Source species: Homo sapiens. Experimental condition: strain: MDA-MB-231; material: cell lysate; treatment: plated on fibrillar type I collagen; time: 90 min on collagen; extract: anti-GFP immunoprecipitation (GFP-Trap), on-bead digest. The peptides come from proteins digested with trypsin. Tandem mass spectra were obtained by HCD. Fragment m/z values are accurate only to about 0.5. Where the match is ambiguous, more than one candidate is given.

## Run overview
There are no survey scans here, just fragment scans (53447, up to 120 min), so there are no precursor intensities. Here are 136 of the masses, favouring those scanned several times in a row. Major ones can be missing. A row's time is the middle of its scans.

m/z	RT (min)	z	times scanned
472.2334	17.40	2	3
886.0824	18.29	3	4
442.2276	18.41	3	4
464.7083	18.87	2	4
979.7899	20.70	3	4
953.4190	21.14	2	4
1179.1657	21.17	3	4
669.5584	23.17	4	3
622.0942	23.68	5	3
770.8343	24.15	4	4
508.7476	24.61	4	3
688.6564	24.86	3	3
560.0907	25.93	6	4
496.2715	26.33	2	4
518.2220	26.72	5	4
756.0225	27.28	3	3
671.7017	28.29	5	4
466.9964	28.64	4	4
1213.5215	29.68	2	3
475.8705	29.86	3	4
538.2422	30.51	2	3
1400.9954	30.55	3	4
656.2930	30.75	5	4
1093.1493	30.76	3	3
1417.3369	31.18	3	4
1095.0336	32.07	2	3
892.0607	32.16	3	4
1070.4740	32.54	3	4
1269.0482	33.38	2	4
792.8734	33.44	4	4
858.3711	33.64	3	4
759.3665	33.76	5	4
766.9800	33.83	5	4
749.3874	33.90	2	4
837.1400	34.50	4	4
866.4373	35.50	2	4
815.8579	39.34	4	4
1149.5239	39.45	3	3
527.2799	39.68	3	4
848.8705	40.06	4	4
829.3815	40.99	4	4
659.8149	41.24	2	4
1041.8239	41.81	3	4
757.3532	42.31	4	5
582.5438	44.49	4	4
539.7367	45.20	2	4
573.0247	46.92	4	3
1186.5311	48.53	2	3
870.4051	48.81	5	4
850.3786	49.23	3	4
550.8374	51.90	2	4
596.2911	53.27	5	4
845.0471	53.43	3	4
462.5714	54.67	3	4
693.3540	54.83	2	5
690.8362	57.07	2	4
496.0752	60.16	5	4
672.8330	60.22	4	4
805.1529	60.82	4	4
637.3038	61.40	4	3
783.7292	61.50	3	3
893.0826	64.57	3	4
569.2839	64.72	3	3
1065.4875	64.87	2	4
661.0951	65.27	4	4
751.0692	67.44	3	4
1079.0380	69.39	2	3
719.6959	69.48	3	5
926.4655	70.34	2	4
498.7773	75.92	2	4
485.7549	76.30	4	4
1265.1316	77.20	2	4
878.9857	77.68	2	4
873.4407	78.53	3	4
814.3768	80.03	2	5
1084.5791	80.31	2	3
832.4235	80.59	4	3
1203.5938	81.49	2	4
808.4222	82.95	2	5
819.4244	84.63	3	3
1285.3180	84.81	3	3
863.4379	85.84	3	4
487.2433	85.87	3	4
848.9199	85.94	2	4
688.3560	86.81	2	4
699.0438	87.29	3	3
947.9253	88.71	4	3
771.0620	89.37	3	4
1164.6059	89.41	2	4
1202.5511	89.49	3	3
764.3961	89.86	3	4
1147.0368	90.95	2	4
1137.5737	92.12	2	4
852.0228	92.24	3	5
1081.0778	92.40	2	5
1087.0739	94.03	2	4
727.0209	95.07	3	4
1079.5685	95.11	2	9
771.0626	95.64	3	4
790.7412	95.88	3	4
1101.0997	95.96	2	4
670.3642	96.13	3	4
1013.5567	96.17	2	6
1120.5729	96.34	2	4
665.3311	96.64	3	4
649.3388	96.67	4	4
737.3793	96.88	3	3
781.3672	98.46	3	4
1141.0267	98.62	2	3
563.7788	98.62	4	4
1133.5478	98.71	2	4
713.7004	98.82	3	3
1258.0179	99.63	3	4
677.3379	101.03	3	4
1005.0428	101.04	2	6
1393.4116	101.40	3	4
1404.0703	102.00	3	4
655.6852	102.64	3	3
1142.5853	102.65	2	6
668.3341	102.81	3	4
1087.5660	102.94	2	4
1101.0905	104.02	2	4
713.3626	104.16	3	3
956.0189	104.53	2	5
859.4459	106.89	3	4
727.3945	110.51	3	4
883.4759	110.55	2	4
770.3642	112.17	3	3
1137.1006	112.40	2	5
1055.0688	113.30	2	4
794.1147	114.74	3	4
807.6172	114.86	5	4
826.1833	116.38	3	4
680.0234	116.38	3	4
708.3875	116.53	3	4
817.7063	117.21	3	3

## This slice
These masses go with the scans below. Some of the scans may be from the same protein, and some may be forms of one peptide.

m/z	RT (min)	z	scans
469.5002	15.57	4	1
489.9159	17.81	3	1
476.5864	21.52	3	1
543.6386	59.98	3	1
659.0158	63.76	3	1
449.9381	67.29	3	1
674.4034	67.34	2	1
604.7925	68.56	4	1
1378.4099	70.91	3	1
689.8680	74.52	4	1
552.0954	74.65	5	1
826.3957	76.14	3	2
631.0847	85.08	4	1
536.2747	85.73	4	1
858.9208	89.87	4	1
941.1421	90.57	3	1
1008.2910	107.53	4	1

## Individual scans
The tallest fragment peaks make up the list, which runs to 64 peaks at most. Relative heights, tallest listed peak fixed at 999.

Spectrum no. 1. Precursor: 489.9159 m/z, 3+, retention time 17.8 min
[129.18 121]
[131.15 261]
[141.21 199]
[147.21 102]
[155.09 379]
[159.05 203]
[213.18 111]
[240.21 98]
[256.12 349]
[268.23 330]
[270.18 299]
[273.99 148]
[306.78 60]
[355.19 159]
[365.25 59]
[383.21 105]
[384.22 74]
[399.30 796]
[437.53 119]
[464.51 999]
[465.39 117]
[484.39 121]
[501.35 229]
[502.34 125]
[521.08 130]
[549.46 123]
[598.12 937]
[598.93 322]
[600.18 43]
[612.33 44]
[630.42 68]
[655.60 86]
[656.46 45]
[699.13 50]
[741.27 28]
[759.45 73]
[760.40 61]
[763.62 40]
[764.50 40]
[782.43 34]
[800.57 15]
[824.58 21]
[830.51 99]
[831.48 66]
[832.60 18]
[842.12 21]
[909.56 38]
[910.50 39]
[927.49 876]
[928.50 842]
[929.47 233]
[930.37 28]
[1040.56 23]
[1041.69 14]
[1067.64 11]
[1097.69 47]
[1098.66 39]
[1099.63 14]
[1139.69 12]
Peak assignments: 129.18 = y1-H2O | 131.15 = a2 | 147.21 = y1 | 159.05 = b2 | 256.12 = b3-H2O | 273.99 = b3 | 355.19 = b8++ | 399.30 = y11+++ | 437.53 = y12+++ | 464.51 = y8++ | 501.35 = y4 | 521.08 = y9++ | 549.46 = y10++ | 598.12 = y11++ | 612.33 = y5-H2O | 630.42 = y5 | 655.60 = y12++ | 699.13 = y13++ | 741.27 = y6-H2O | 759.45 = y6 | 830.51 = y7 | 831.48 = y7 iso1 | 909.56 = y8-H2O | 910.50 = y8-NH3 | 927.49 = y8 | 1040.56 = y9 | 1041.69 = y9 iso1 | 1097.69 = y10 | 1098.66 = y10 iso1
Top candidate: ASDPGLPAEEPKEK
P(correct): 0.99

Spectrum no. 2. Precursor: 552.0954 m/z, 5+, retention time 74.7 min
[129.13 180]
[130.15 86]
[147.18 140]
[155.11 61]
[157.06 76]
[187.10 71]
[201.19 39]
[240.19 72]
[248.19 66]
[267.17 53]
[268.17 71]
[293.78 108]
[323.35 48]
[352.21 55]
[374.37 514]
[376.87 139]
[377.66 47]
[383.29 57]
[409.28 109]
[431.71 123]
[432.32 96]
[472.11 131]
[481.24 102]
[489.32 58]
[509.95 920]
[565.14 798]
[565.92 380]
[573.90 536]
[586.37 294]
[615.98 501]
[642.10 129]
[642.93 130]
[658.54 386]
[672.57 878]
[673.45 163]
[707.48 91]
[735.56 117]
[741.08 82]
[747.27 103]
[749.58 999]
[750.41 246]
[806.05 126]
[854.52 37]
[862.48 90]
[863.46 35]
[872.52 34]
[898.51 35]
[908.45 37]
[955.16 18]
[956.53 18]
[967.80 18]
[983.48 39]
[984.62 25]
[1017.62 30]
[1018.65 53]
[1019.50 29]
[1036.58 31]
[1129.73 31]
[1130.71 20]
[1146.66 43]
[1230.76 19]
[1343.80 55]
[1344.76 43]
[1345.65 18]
Peak assignments: 129.13 = y1-H2O | 147.18 = y1 | 187.10 = a2 | 248.19 = y2 | 352.21 = b3 | 374.37 = y6++ | 431.71 = y7++ | 472.11 = y13+++ or y4-H2O | 509.95 = y14+++ or y9++ | 573.90 = y10++ | 615.98 = b10++ | 658.54 = y12++ | 672.57 = b11++ | 707.48 = y13++ | 747.27 = y6 | 749.58 = b13++ | 806.05 = b14++ | 862.48 = y7 | 863.46 = y7 iso1 | 898.51 = b16++ | 908.45 = b7 | 1036.58 = b8 | 1146.66 = y10 | 1343.80 = b11 | 1344.76 = b11 iso1
Top candidate: TLHEWLQQHGIPGLQGVDTRELTK
P(correct): 0.99

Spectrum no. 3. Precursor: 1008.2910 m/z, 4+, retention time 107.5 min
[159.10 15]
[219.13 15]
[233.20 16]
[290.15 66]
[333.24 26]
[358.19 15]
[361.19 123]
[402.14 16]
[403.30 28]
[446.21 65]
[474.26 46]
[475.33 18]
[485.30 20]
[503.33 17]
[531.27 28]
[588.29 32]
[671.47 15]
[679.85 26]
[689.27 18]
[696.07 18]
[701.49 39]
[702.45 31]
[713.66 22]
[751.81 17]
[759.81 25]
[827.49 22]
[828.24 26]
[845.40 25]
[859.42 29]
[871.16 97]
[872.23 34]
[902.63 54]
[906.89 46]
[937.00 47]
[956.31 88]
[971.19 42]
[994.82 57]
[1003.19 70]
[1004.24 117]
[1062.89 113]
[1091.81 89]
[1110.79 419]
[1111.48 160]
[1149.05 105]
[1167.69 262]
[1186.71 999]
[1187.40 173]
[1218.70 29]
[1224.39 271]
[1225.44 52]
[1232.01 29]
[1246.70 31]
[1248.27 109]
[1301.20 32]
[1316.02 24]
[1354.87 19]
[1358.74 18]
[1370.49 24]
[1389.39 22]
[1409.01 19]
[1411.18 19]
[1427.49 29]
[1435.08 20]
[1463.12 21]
Peak assignments: 290.15 = b3 | 333.24 = a4 | 361.19 = b4 | 474.26 = b5 | 531.27 = b6 | 588.29 = b7 | 701.49 = b8 | 713.66 = y13++ | 827.49 = b10-H2O | 845.40 = b10 | 871.16 = y16++ | 956.31 = y18++ | 1062.89 = y30+++ | 1091.81 = y21++ | 1110.79 = y32+++ | 1167.69 = y34+++ | 1186.71 = y35+++ | 1224.39 = y36+++
Top candidate: AAFALGGLGSGFASNREELSALVAPAFAHTSQVLVDKSLK
P(correct): 0.98

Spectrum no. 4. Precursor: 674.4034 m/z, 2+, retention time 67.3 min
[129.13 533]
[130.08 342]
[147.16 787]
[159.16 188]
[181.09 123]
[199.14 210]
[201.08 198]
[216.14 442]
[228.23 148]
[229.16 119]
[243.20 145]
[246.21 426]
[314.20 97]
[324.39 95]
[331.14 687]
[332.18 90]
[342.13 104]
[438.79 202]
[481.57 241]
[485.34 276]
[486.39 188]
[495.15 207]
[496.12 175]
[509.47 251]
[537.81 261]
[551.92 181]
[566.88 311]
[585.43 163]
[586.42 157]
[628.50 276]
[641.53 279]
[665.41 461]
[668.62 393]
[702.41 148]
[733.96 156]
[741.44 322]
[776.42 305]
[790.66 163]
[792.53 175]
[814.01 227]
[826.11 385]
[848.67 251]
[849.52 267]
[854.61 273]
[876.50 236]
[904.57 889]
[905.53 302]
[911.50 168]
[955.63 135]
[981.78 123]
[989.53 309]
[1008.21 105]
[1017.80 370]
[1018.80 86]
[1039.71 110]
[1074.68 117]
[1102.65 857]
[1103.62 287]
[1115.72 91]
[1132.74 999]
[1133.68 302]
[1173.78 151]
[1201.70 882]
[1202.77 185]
Peak assignments: 129.13 = y1-H2O | 147.16 = y1 | 199.14 = b2-NH3 | 216.14 = b2 | 228.23 = y2-H2O | 246.21 = y2 | 314.20 = b3-NH3 | 331.14 = b3 | 438.79 = b7++ | 509.47 = y8++ | 551.92 = b9++ | 566.88 = y9++ | 628.50 = y5 | 665.41 = parent-H2O++ | 702.41 = b6-H2O | 741.44 = y6 | 876.50 = b7 | 904.57 = y7 | 905.53 = y7 iso1 | 989.53 = b8 | 1017.80 = y8 | 1018.80 = y8 iso1 | 1074.68 = a9 | 1102.65 = b9 | 1103.62 = b9 iso1 | 1115.72 = y9-NH3 | 1132.74 = y9 | 1133.68 = y9 iso1 | 1201.70 = b10 | 1202.77 = b10 iso1
Top candidate: SQDIYLRLLVK
P(correct): 0.99

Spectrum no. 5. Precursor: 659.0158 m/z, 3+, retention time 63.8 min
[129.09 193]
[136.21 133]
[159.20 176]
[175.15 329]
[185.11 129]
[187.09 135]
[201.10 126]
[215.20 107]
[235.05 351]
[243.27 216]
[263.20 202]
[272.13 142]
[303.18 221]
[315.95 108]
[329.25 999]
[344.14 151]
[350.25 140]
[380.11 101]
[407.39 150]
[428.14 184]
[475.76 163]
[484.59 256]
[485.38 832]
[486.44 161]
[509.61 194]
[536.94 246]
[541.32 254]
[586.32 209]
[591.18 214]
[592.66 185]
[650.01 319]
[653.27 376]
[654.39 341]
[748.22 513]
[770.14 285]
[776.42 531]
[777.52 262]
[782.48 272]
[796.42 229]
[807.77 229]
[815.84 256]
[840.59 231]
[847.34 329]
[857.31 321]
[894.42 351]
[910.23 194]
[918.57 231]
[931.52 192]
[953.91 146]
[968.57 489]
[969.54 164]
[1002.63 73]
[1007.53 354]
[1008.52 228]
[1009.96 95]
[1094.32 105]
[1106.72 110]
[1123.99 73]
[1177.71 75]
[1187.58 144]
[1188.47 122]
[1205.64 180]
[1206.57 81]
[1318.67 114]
Peak assignments: 175.15 = y1 | 235.05 = a2 | 263.20 = b2 | 303.18 = y2 | 329.25 = y5++ | 350.25 = b3 | 541.32 = y9++ | 591.18 = y10++ | 653.27 = parent-H2O+++ | 748.22 = y13++ | 857.31 = y15++ | 894.42 = b8 | 968.57 = y8 | 969.54 = y8 iso1 | 1007.53 = b9 | 1008.52 = b9 iso1 | 1177.71 = a11 | 1187.58 = b11-H2O | 1188.47 = b11-H2O iso1 | 1205.64 = b11 | 1206.57 = b11 iso1 | 1318.67 = b12
Top candidate: DFSMADKVLPTIPKEQR
P(correct): 0.99

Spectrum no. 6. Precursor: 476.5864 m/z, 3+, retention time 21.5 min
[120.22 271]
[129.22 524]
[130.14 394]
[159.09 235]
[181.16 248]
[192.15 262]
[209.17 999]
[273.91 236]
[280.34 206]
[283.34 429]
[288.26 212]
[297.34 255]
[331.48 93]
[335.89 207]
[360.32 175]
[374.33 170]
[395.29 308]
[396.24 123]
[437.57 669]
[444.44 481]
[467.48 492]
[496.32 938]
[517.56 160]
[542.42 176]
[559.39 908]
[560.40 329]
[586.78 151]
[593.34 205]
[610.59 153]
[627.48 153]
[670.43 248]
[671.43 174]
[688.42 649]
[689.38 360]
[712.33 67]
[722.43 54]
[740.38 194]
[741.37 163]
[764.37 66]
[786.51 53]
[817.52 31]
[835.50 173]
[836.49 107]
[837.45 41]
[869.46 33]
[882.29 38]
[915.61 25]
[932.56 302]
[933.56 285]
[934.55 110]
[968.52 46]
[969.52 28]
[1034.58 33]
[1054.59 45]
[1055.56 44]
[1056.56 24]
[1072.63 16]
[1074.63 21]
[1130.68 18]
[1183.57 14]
Peak assignments: 120.22 = immonium F | 129.22 = y1-H2O | 159.09 = immonium W | 181.16 = a2 | 192.15 = b2-NH3 | 209.17 = b2 | 280.34 = y5++ | 297.34 = b5++ | 335.89 = y6-H2O++ | 374.33 = y3 | 395.29 = b3 | 496.32 = b4 | 517.56 = y9++ | 542.42 = y5-NH3 | 559.39 = y5 | 560.40 = y5 iso1 | 593.34 = b5 | 610.59 = y10++ | 688.42 = y6 | 689.38 = y6 iso1 | 722.43 = b6-H2O | 740.38 = b6 | 817.52 = y7-H2O | 835.50 = y7 | 836.49 = y7 iso1 | 869.46 = b7 | 915.61 = y8-NH3 | 932.56 = y8 | 1054.59 = b9
Top candidate: AHWTPFEGQKVK
P(correct): 0.99

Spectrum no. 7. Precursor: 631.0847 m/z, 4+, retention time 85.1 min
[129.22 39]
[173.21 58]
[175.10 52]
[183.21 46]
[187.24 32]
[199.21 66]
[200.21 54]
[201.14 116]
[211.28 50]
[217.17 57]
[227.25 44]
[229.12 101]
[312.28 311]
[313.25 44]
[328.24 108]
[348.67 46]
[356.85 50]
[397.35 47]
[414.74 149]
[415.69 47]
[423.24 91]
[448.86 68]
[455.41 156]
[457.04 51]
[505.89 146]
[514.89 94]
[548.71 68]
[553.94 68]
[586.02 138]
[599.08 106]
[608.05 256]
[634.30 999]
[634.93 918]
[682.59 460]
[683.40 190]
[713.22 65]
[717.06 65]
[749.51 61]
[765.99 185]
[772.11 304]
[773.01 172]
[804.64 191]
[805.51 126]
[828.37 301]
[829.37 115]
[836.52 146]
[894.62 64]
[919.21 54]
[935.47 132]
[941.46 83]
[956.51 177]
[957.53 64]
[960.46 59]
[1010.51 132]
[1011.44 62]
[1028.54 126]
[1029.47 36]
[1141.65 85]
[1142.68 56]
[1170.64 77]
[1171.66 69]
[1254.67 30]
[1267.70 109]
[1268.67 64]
Peak assignments: 175.10 = y1 | 183.21 = b2-NH3 | 312.28 = y2 | 328.24 = a3 | 356.85 = y6++ | 414.74 = b7++ | 423.24 = y11+++ | 514.89 = b9++ | 586.02 = y10++ | 634.30 = y11++ | 713.22 = b6 | 828.37 = b7 | 829.37 = b7 iso1 | 941.46 = b8 | 960.46 = y8 | 1010.51 = b9-H2O | 1028.54 = b9 | 1029.47 = b9 iso1 | 1141.65 = b10 | 1142.68 = b10 iso1 | 1170.64 = y10 | 1171.66 = y10 iso1 | 1254.67 = b11 | 1267.70 = y11 | 1268.67 = y11 iso1
Top candidate: AQRNNEDISIIPPLFTVSVDHR
P(correct): 0.99

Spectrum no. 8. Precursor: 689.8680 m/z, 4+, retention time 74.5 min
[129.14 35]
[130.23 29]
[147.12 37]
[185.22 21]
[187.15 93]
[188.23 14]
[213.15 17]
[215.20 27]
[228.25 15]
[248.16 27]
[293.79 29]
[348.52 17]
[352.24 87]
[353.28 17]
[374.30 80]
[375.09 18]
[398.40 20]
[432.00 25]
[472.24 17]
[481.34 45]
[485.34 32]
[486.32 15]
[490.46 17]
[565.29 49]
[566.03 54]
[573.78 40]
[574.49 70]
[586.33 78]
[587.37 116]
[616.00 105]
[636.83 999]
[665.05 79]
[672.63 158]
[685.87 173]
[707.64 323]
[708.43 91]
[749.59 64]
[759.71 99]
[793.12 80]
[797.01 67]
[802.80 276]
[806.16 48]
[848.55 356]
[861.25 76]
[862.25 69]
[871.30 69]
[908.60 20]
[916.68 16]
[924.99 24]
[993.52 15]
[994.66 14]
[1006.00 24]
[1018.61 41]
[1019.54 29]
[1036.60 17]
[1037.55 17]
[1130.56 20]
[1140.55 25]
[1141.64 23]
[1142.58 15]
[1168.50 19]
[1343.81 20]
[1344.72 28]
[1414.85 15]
The same neutral mass as scan 2, in a different charge state and at about the same time. Recurring here: that scan's b13++, b14++, y1, y2, y6++, y7++, y10++ and y13++.
Peak assignments: 129.14 = y1-H2O | 147.12 = y1 | 187.15 = a2 | 215.20 = b2 | 248.16 = y2 | 352.24 = b3 | 353.28 = b3 iso1 | 374.30 = y6++ | 432.00 = y7++ | 573.78 = y10++ | 587.37 = b9++ | 616.00 = b10++ | 672.63 = b11++ | 707.64 = y13++ | 749.59 = b13++ | 759.71 = y20+++ | 802.80 = y21+++ | 806.16 = b14++ | 848.55 = y22+++ | 924.99 = y17++
Top candidate: TLHEWLQQHGIPGLQGVDTRELTK
P(correct): 0.99

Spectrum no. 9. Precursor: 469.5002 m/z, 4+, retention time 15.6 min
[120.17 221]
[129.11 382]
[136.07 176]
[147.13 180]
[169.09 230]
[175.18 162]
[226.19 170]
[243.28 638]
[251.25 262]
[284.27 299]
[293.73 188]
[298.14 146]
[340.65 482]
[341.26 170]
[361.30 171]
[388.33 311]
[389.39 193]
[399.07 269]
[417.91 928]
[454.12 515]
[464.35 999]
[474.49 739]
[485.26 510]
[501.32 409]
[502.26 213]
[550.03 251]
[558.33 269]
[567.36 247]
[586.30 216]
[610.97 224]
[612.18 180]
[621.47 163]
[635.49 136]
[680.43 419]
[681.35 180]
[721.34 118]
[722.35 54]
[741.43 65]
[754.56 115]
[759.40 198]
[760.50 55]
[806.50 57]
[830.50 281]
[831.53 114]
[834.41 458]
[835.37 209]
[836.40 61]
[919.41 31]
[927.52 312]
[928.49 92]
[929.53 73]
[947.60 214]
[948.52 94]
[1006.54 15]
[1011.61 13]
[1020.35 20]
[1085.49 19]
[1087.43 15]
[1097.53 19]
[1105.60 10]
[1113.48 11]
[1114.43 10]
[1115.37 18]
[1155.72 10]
Peak assignments: 129.11 = y1-H2O | 147.13 = y1 | 251.25 = b2 | 340.65 = b6++ | 399.07 = y11+++ | 417.91 = b8++ | 464.35 = y8++ | 474.49 = b9++ | 501.32 = y4 | 558.33 = b11++ | 680.43 = b6 | 681.35 = b6 iso1 | 741.43 = y6-H2O | 759.40 = y6 | 806.50 = a8 | 830.50 = y7 | 831.53 = y7 iso1 | 834.41 = b8 | 835.37 = b8 iso1 | 927.52 = y8 | 928.49 = y8 iso1 | 947.60 = b9 | 948.52 = b9 iso1
Top candidate: IHRASDPGLPAEEPKEK selected as M+1
P(correct): 0.99

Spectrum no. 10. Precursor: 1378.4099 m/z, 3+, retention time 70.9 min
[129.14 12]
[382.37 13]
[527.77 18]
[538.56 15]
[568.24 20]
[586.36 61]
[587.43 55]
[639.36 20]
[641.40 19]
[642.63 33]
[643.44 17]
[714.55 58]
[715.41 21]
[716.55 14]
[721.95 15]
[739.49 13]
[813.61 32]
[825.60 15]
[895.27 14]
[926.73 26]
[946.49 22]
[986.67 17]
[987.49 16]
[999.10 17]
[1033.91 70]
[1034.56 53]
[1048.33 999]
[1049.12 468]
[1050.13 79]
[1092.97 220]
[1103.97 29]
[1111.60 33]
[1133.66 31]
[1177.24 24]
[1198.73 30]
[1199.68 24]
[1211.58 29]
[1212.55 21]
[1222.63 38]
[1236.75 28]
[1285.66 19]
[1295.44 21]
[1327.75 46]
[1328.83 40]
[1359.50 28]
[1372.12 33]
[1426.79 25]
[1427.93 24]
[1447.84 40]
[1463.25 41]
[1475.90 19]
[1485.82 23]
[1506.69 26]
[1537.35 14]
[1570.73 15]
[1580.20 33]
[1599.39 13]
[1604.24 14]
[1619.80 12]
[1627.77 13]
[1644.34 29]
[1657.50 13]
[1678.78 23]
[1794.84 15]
Peak assignments: -
Top candidate: no peptide assigned

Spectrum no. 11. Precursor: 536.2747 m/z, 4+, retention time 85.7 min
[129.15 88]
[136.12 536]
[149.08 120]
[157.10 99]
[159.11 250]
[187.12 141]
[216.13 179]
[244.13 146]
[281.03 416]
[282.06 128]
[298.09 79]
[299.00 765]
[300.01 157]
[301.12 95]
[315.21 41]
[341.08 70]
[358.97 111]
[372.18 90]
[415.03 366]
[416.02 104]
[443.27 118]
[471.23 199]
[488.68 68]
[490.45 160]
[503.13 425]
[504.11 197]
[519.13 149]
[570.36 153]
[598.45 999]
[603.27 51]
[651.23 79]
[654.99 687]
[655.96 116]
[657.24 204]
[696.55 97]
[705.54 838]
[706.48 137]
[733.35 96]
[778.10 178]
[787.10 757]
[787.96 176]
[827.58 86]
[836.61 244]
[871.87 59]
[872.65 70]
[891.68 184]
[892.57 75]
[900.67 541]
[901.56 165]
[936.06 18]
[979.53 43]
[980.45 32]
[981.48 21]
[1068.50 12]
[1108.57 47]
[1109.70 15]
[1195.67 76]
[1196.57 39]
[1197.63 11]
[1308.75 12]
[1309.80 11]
Peak assignments: 129.15 = a2 or y1-H2O | 136.12 = immonium Y | 157.10 = b2 | 159.11 = immonium W | 216.13 = y2-H2O | 315.21 = a3 | 372.18 = a4 | 443.27 = a5 | 471.23 = b5 | 490.45 = y8++ | 570.36 = b6 | 598.45 = y10++ | 654.99 = y11++ | 696.55 = y12-H2O++ | 705.54 = y12++ | 733.35 = b7 | 778.10 = y13-H2O++ | 787.10 = y13++ | 827.58 = y14-H2O++ | 836.61 = y14++ | 871.87 = y15++ | 891.68 = y16-H2O++ | 900.67 = y16++ | 979.53 = y8 | 980.45 = y8 iso1 | 1108.57 = y9 | 1109.70 = y9 iso1 | 1195.67 = y10 | 1196.57 = y10 iso1 | 1308.75 = y11 | 1309.80 = y11 iso1
Top candidate: VGWGAVYTLSEFTHRFGSK
P(correct): 0.99

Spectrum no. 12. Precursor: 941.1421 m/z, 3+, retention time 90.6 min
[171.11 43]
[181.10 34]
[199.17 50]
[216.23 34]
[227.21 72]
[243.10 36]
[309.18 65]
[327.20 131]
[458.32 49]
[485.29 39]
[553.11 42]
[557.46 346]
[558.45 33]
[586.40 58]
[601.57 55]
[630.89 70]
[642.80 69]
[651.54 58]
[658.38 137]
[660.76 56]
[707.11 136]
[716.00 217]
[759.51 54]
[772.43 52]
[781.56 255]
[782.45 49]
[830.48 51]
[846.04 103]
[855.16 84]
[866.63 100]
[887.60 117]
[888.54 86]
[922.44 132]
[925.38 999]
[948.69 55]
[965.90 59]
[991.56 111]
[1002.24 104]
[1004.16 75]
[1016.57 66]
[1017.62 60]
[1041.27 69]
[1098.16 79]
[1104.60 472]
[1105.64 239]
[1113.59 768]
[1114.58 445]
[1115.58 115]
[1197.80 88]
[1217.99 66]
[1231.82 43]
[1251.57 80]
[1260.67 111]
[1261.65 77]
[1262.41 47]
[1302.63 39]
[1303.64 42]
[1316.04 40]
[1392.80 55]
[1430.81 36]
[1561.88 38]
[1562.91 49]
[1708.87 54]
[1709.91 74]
Peak assignments: 181.10 = y3++ | 557.46 = y11++ | 601.57 = b11++ | 630.89 = y12++ | 658.38 = y6 | 707.11 = b13-H2O++ | 716.00 = b13++ | 759.51 = y7 | 772.43 = b14-H2O++ | 781.56 = b14++ | 830.48 = y8 | 846.04 = b15-H2O++ | 855.16 = b15++ | 887.60 = y9 | 991.56 = b9 | 1016.57 = y10 | 1104.60 = b10 | 1105.64 = b10 iso1 | 1113.59 = y11 | 1114.58 = y11 iso1 | 1260.67 = y12 | 1261.65 = y12 iso1 | 1302.63 = b12 | 1430.81 = b13 | 1561.88 = b14 | 1708.87 = b15
Top candidate: AGTEIRFSELPTQMFPEGATPAEITK
P(correct): 0.99

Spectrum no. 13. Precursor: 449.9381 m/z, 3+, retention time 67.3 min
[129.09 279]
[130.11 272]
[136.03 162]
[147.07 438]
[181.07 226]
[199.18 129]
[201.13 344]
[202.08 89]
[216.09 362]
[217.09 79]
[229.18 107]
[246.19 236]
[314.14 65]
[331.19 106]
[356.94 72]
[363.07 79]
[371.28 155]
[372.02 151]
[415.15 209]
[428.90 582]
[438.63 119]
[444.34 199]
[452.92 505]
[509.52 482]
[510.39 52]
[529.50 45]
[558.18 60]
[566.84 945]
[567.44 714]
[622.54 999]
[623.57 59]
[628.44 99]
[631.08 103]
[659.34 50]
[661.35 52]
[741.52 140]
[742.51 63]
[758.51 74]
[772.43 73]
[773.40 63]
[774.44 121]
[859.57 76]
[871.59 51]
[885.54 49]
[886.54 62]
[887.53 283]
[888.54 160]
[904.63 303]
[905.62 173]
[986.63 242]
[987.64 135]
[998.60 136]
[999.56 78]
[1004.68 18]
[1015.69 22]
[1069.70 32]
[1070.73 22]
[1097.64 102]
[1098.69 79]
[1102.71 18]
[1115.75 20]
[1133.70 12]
The same neutral mass as scan 4, at another charge and at about the same time. The peaks in common include scan 4's b9, y1, y2, y5, y6, y7, y8++ and y9++.
Peak assignments: 129.09 = y1-H2O | 136.03 = immonium Y | 147.07 = y1 | 216.09 = b2 | 229.18 = y2-NH3 | 246.19 = y2 | 314.14 = b3-NH3 | 331.19 = b3 | 371.28 = y6++ | 438.63 = b7++ | 452.92 = y7++ | 509.52 = y8++ | 566.84 = y9++ | 628.44 = y5 | 631.08 = y10++ | 741.52 = y6 | 742.51 = y6 iso1 | 887.53 = y7-NH3 | 888.54 = y7-NH3 iso1 | 904.63 = y7 | 905.62 = y7 iso1 | 1102.71 = b9 | 1115.75 = y9-NH3
Top candidate: SQDIYLRLLVK
P(correct): 0.99

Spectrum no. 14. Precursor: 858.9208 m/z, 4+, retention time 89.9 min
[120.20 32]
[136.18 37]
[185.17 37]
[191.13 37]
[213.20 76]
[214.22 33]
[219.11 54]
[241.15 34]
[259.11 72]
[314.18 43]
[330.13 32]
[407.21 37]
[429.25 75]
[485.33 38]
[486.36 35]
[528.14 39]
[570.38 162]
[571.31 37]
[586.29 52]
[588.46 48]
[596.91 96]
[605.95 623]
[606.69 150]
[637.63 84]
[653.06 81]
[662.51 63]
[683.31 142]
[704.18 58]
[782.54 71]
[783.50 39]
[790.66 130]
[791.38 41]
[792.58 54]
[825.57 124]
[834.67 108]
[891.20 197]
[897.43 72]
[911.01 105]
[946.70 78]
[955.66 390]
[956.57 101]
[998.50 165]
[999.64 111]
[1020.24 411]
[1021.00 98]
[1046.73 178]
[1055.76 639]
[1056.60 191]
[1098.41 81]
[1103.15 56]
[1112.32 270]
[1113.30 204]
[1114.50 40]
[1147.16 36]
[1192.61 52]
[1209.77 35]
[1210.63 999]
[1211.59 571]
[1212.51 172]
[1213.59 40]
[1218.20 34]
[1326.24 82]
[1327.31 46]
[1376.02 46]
Peak assignments: 120.20 = immonium F | 136.18 = immonium Y | 191.13 = a2 | 219.11 = b2 | 259.11 = y2-NH3 | 407.21 = y3 | 570.38 = y4 | 571.31 = y4 iso1 | 605.95 = y10++ | 637.63 = b17+++ | 653.06 = b12++ | 662.51 = y11++ | 683.31 = y5 | 782.54 = y6 | 783.50 = y6 iso1 | 790.66 = b8 | 825.57 = b15-H2O++ | 834.67 = b15++ | 891.20 = b16++ | 897.43 = y7 | 946.70 = b17-H2O++ | 955.66 = b17++ | 998.50 = y8 | 999.64 = y8 iso1 | 1020.24 = b18++ | 1046.73 = b10 or b19-H2O++ | 1055.76 = b19++ | 1103.15 = b20-H2O++ | 1112.32 = b20++ | 1192.61 = y10-H2O | 1210.63 = y10 | 1211.59 = y10 iso1 | 1218.20 = b22++ | 1326.24 = b24++ | 1376.02 = b25++
Top candidate: AFVASRGTKQEEFESIEEALPDTDVLYMTR
P(correct): 0.99

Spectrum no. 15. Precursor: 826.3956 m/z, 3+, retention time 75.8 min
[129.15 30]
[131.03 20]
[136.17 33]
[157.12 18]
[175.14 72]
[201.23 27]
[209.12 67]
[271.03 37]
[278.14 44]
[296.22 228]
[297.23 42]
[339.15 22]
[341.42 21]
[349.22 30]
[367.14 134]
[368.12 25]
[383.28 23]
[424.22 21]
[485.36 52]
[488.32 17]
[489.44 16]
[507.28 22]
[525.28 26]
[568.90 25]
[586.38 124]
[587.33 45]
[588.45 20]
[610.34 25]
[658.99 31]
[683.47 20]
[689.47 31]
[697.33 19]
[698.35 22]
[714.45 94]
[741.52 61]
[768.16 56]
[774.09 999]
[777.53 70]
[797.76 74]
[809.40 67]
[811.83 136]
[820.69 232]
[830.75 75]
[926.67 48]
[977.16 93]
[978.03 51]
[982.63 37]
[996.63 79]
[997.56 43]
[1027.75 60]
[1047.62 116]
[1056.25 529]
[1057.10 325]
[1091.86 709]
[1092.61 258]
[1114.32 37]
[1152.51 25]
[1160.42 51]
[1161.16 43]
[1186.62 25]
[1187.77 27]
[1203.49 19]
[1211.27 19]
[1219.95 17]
Peak assignments: 136.17 = immonium Y | 175.14 = y1 | 201.23 = y3++ | 278.14 = b3-H2O | 296.22 = b3 | 349.22 = b4-H2O | 367.14 = b4 | 368.12 = b4 iso1 | 383.28 = y3-H2O | 424.22 = b5 | 488.32 = y4 | 507.28 = b6-H2O | 525.28 = b6 | 610.34 = b11++ | 741.52 = b13++ | 774.09 = y19+++ | 820.69 = parent-H2O+++ | 977.16 = y15++ | 996.63 = y8 | 997.56 = y8 iso1 | 1027.75 = y16++ | 1056.25 = y17++ | 1091.86 = y18++
Top candidate: SAHAGTYEVRFFDEESYSLLR
P(correct): 0.99

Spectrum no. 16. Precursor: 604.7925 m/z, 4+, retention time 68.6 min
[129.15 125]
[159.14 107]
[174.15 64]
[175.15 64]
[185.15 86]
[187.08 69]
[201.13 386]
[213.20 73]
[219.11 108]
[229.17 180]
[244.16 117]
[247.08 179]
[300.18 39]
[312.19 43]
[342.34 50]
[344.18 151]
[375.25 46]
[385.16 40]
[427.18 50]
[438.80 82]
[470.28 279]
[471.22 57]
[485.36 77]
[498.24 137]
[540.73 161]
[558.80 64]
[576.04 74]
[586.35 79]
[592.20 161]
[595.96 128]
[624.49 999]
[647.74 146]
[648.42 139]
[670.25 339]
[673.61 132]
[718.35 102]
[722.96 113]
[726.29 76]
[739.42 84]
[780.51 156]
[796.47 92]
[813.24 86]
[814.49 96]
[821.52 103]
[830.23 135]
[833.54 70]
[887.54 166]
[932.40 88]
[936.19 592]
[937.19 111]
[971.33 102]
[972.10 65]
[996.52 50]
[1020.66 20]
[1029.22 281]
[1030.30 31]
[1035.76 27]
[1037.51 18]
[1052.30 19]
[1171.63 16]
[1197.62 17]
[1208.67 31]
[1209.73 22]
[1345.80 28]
Peak assignments: 129.15 = y1-H2O | 159.14 = immonium W | 219.11 = a2 | 244.16 = y2 | 247.08 = b2 | 375.25 = y3 | 470.28 = y7++ | 485.36 = y4-H2O | 592.20 = y15+++ | 595.96 = b11-H2O++ or y10-H2O++ | 624.49 = y16+++ or b12-H2O++ | 648.42 = y17+++ | 673.61 = y11++ | 722.96 = y12++ | 739.42 = b14++ | 780.51 = y13++ | 830.23 = y14++ | 887.54 = y15++ | 936.19 = y16++ | 971.33 = y17++ | 1029.22 = y18++ | 1345.80 = y11
Top candidate: MDIDAPDVDVHGPDWHLKMPK
P(correct): 0.99

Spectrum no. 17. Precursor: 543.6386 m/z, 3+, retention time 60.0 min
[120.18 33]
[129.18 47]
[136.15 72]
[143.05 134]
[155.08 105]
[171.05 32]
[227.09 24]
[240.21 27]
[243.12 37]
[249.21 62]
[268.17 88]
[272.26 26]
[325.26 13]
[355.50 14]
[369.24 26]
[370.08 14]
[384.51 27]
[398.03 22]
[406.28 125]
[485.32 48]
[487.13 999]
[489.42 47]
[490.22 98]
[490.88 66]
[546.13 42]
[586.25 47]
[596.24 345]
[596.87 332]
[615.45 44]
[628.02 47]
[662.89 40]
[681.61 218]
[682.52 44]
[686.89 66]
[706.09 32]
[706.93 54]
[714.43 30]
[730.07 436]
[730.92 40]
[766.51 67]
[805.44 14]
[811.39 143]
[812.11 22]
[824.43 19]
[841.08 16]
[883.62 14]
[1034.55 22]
Peak assignments: 120.18 = immonium F | 143.05 = a2 | 171.05 = b2 | 240.21 = a3 | 268.17 = b3 | 272.26 = y2 | 325.26 = b4 | 369.24 = y3 | 487.13 = y13+++ | 490.22 = y8++ | 596.24 = y10++ | 681.61 = y12++ | 730.07 = y13++ | 766.51 = y6
Top candidate: GIPGLPDGRFHLPPR
P(correct): 0.99

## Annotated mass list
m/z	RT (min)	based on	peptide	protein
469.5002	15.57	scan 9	IHRASDPGLPAEEPKEK selected as M+1	CAD
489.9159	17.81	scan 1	ASDPGLPAEEPKEK	CAD
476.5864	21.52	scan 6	AHWTPFEGQKVK	CAD
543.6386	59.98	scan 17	GIPGLPDGRFHLPPR	CAD
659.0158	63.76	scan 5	DFSMADKVLPTIPKEQR	COPB2
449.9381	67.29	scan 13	SQDIYLRLLVK	RPL18
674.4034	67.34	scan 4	SQDIYLRLLVK	RPL18
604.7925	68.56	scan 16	MDIDAPDVDVHGPDWHLKMPK	AHNAK
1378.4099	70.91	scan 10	unassigned	-
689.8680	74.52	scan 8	TLHEWLQQHGIPGLQGVDTRELTK	CAD
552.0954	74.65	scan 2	TLHEWLQQHGIPGLQGVDTRELTK	CAD
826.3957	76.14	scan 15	SAHAGTYEVRFFDEESYSLLR	SSR4
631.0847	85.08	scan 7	AQRNNEDISIIPPLFTVSVDHR	SSR4
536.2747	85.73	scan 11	VGWGAVYTLSEFTHRFGSK	NTAQ1
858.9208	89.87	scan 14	AFVASRGTKQEEFESIEEALPDTDVLYMTR	CAD
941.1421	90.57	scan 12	AGTEIRFSELPTQMFPEGATPAEITK	AAR2
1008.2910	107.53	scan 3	AAFALGGLGSGFASNREELSALVAPAFAHTSQVLVDKSLK	CAD

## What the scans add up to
- Scans 1, 2, 3, 6, 8, 9, 14 and 17: 7 peptides of Multifunctional protein CAD (CAD, P27708). These scans cover residues 103-126, 556-595, 1769-1780, 1840-1871 and 2117-2146 of its 2225 residues.
- Scans 7 and 15: 2 peptides of Translocon-associated protein subunit delta (SSR4, P51571). These scans cover residues 96-116 and 118-139 of its 173 residues.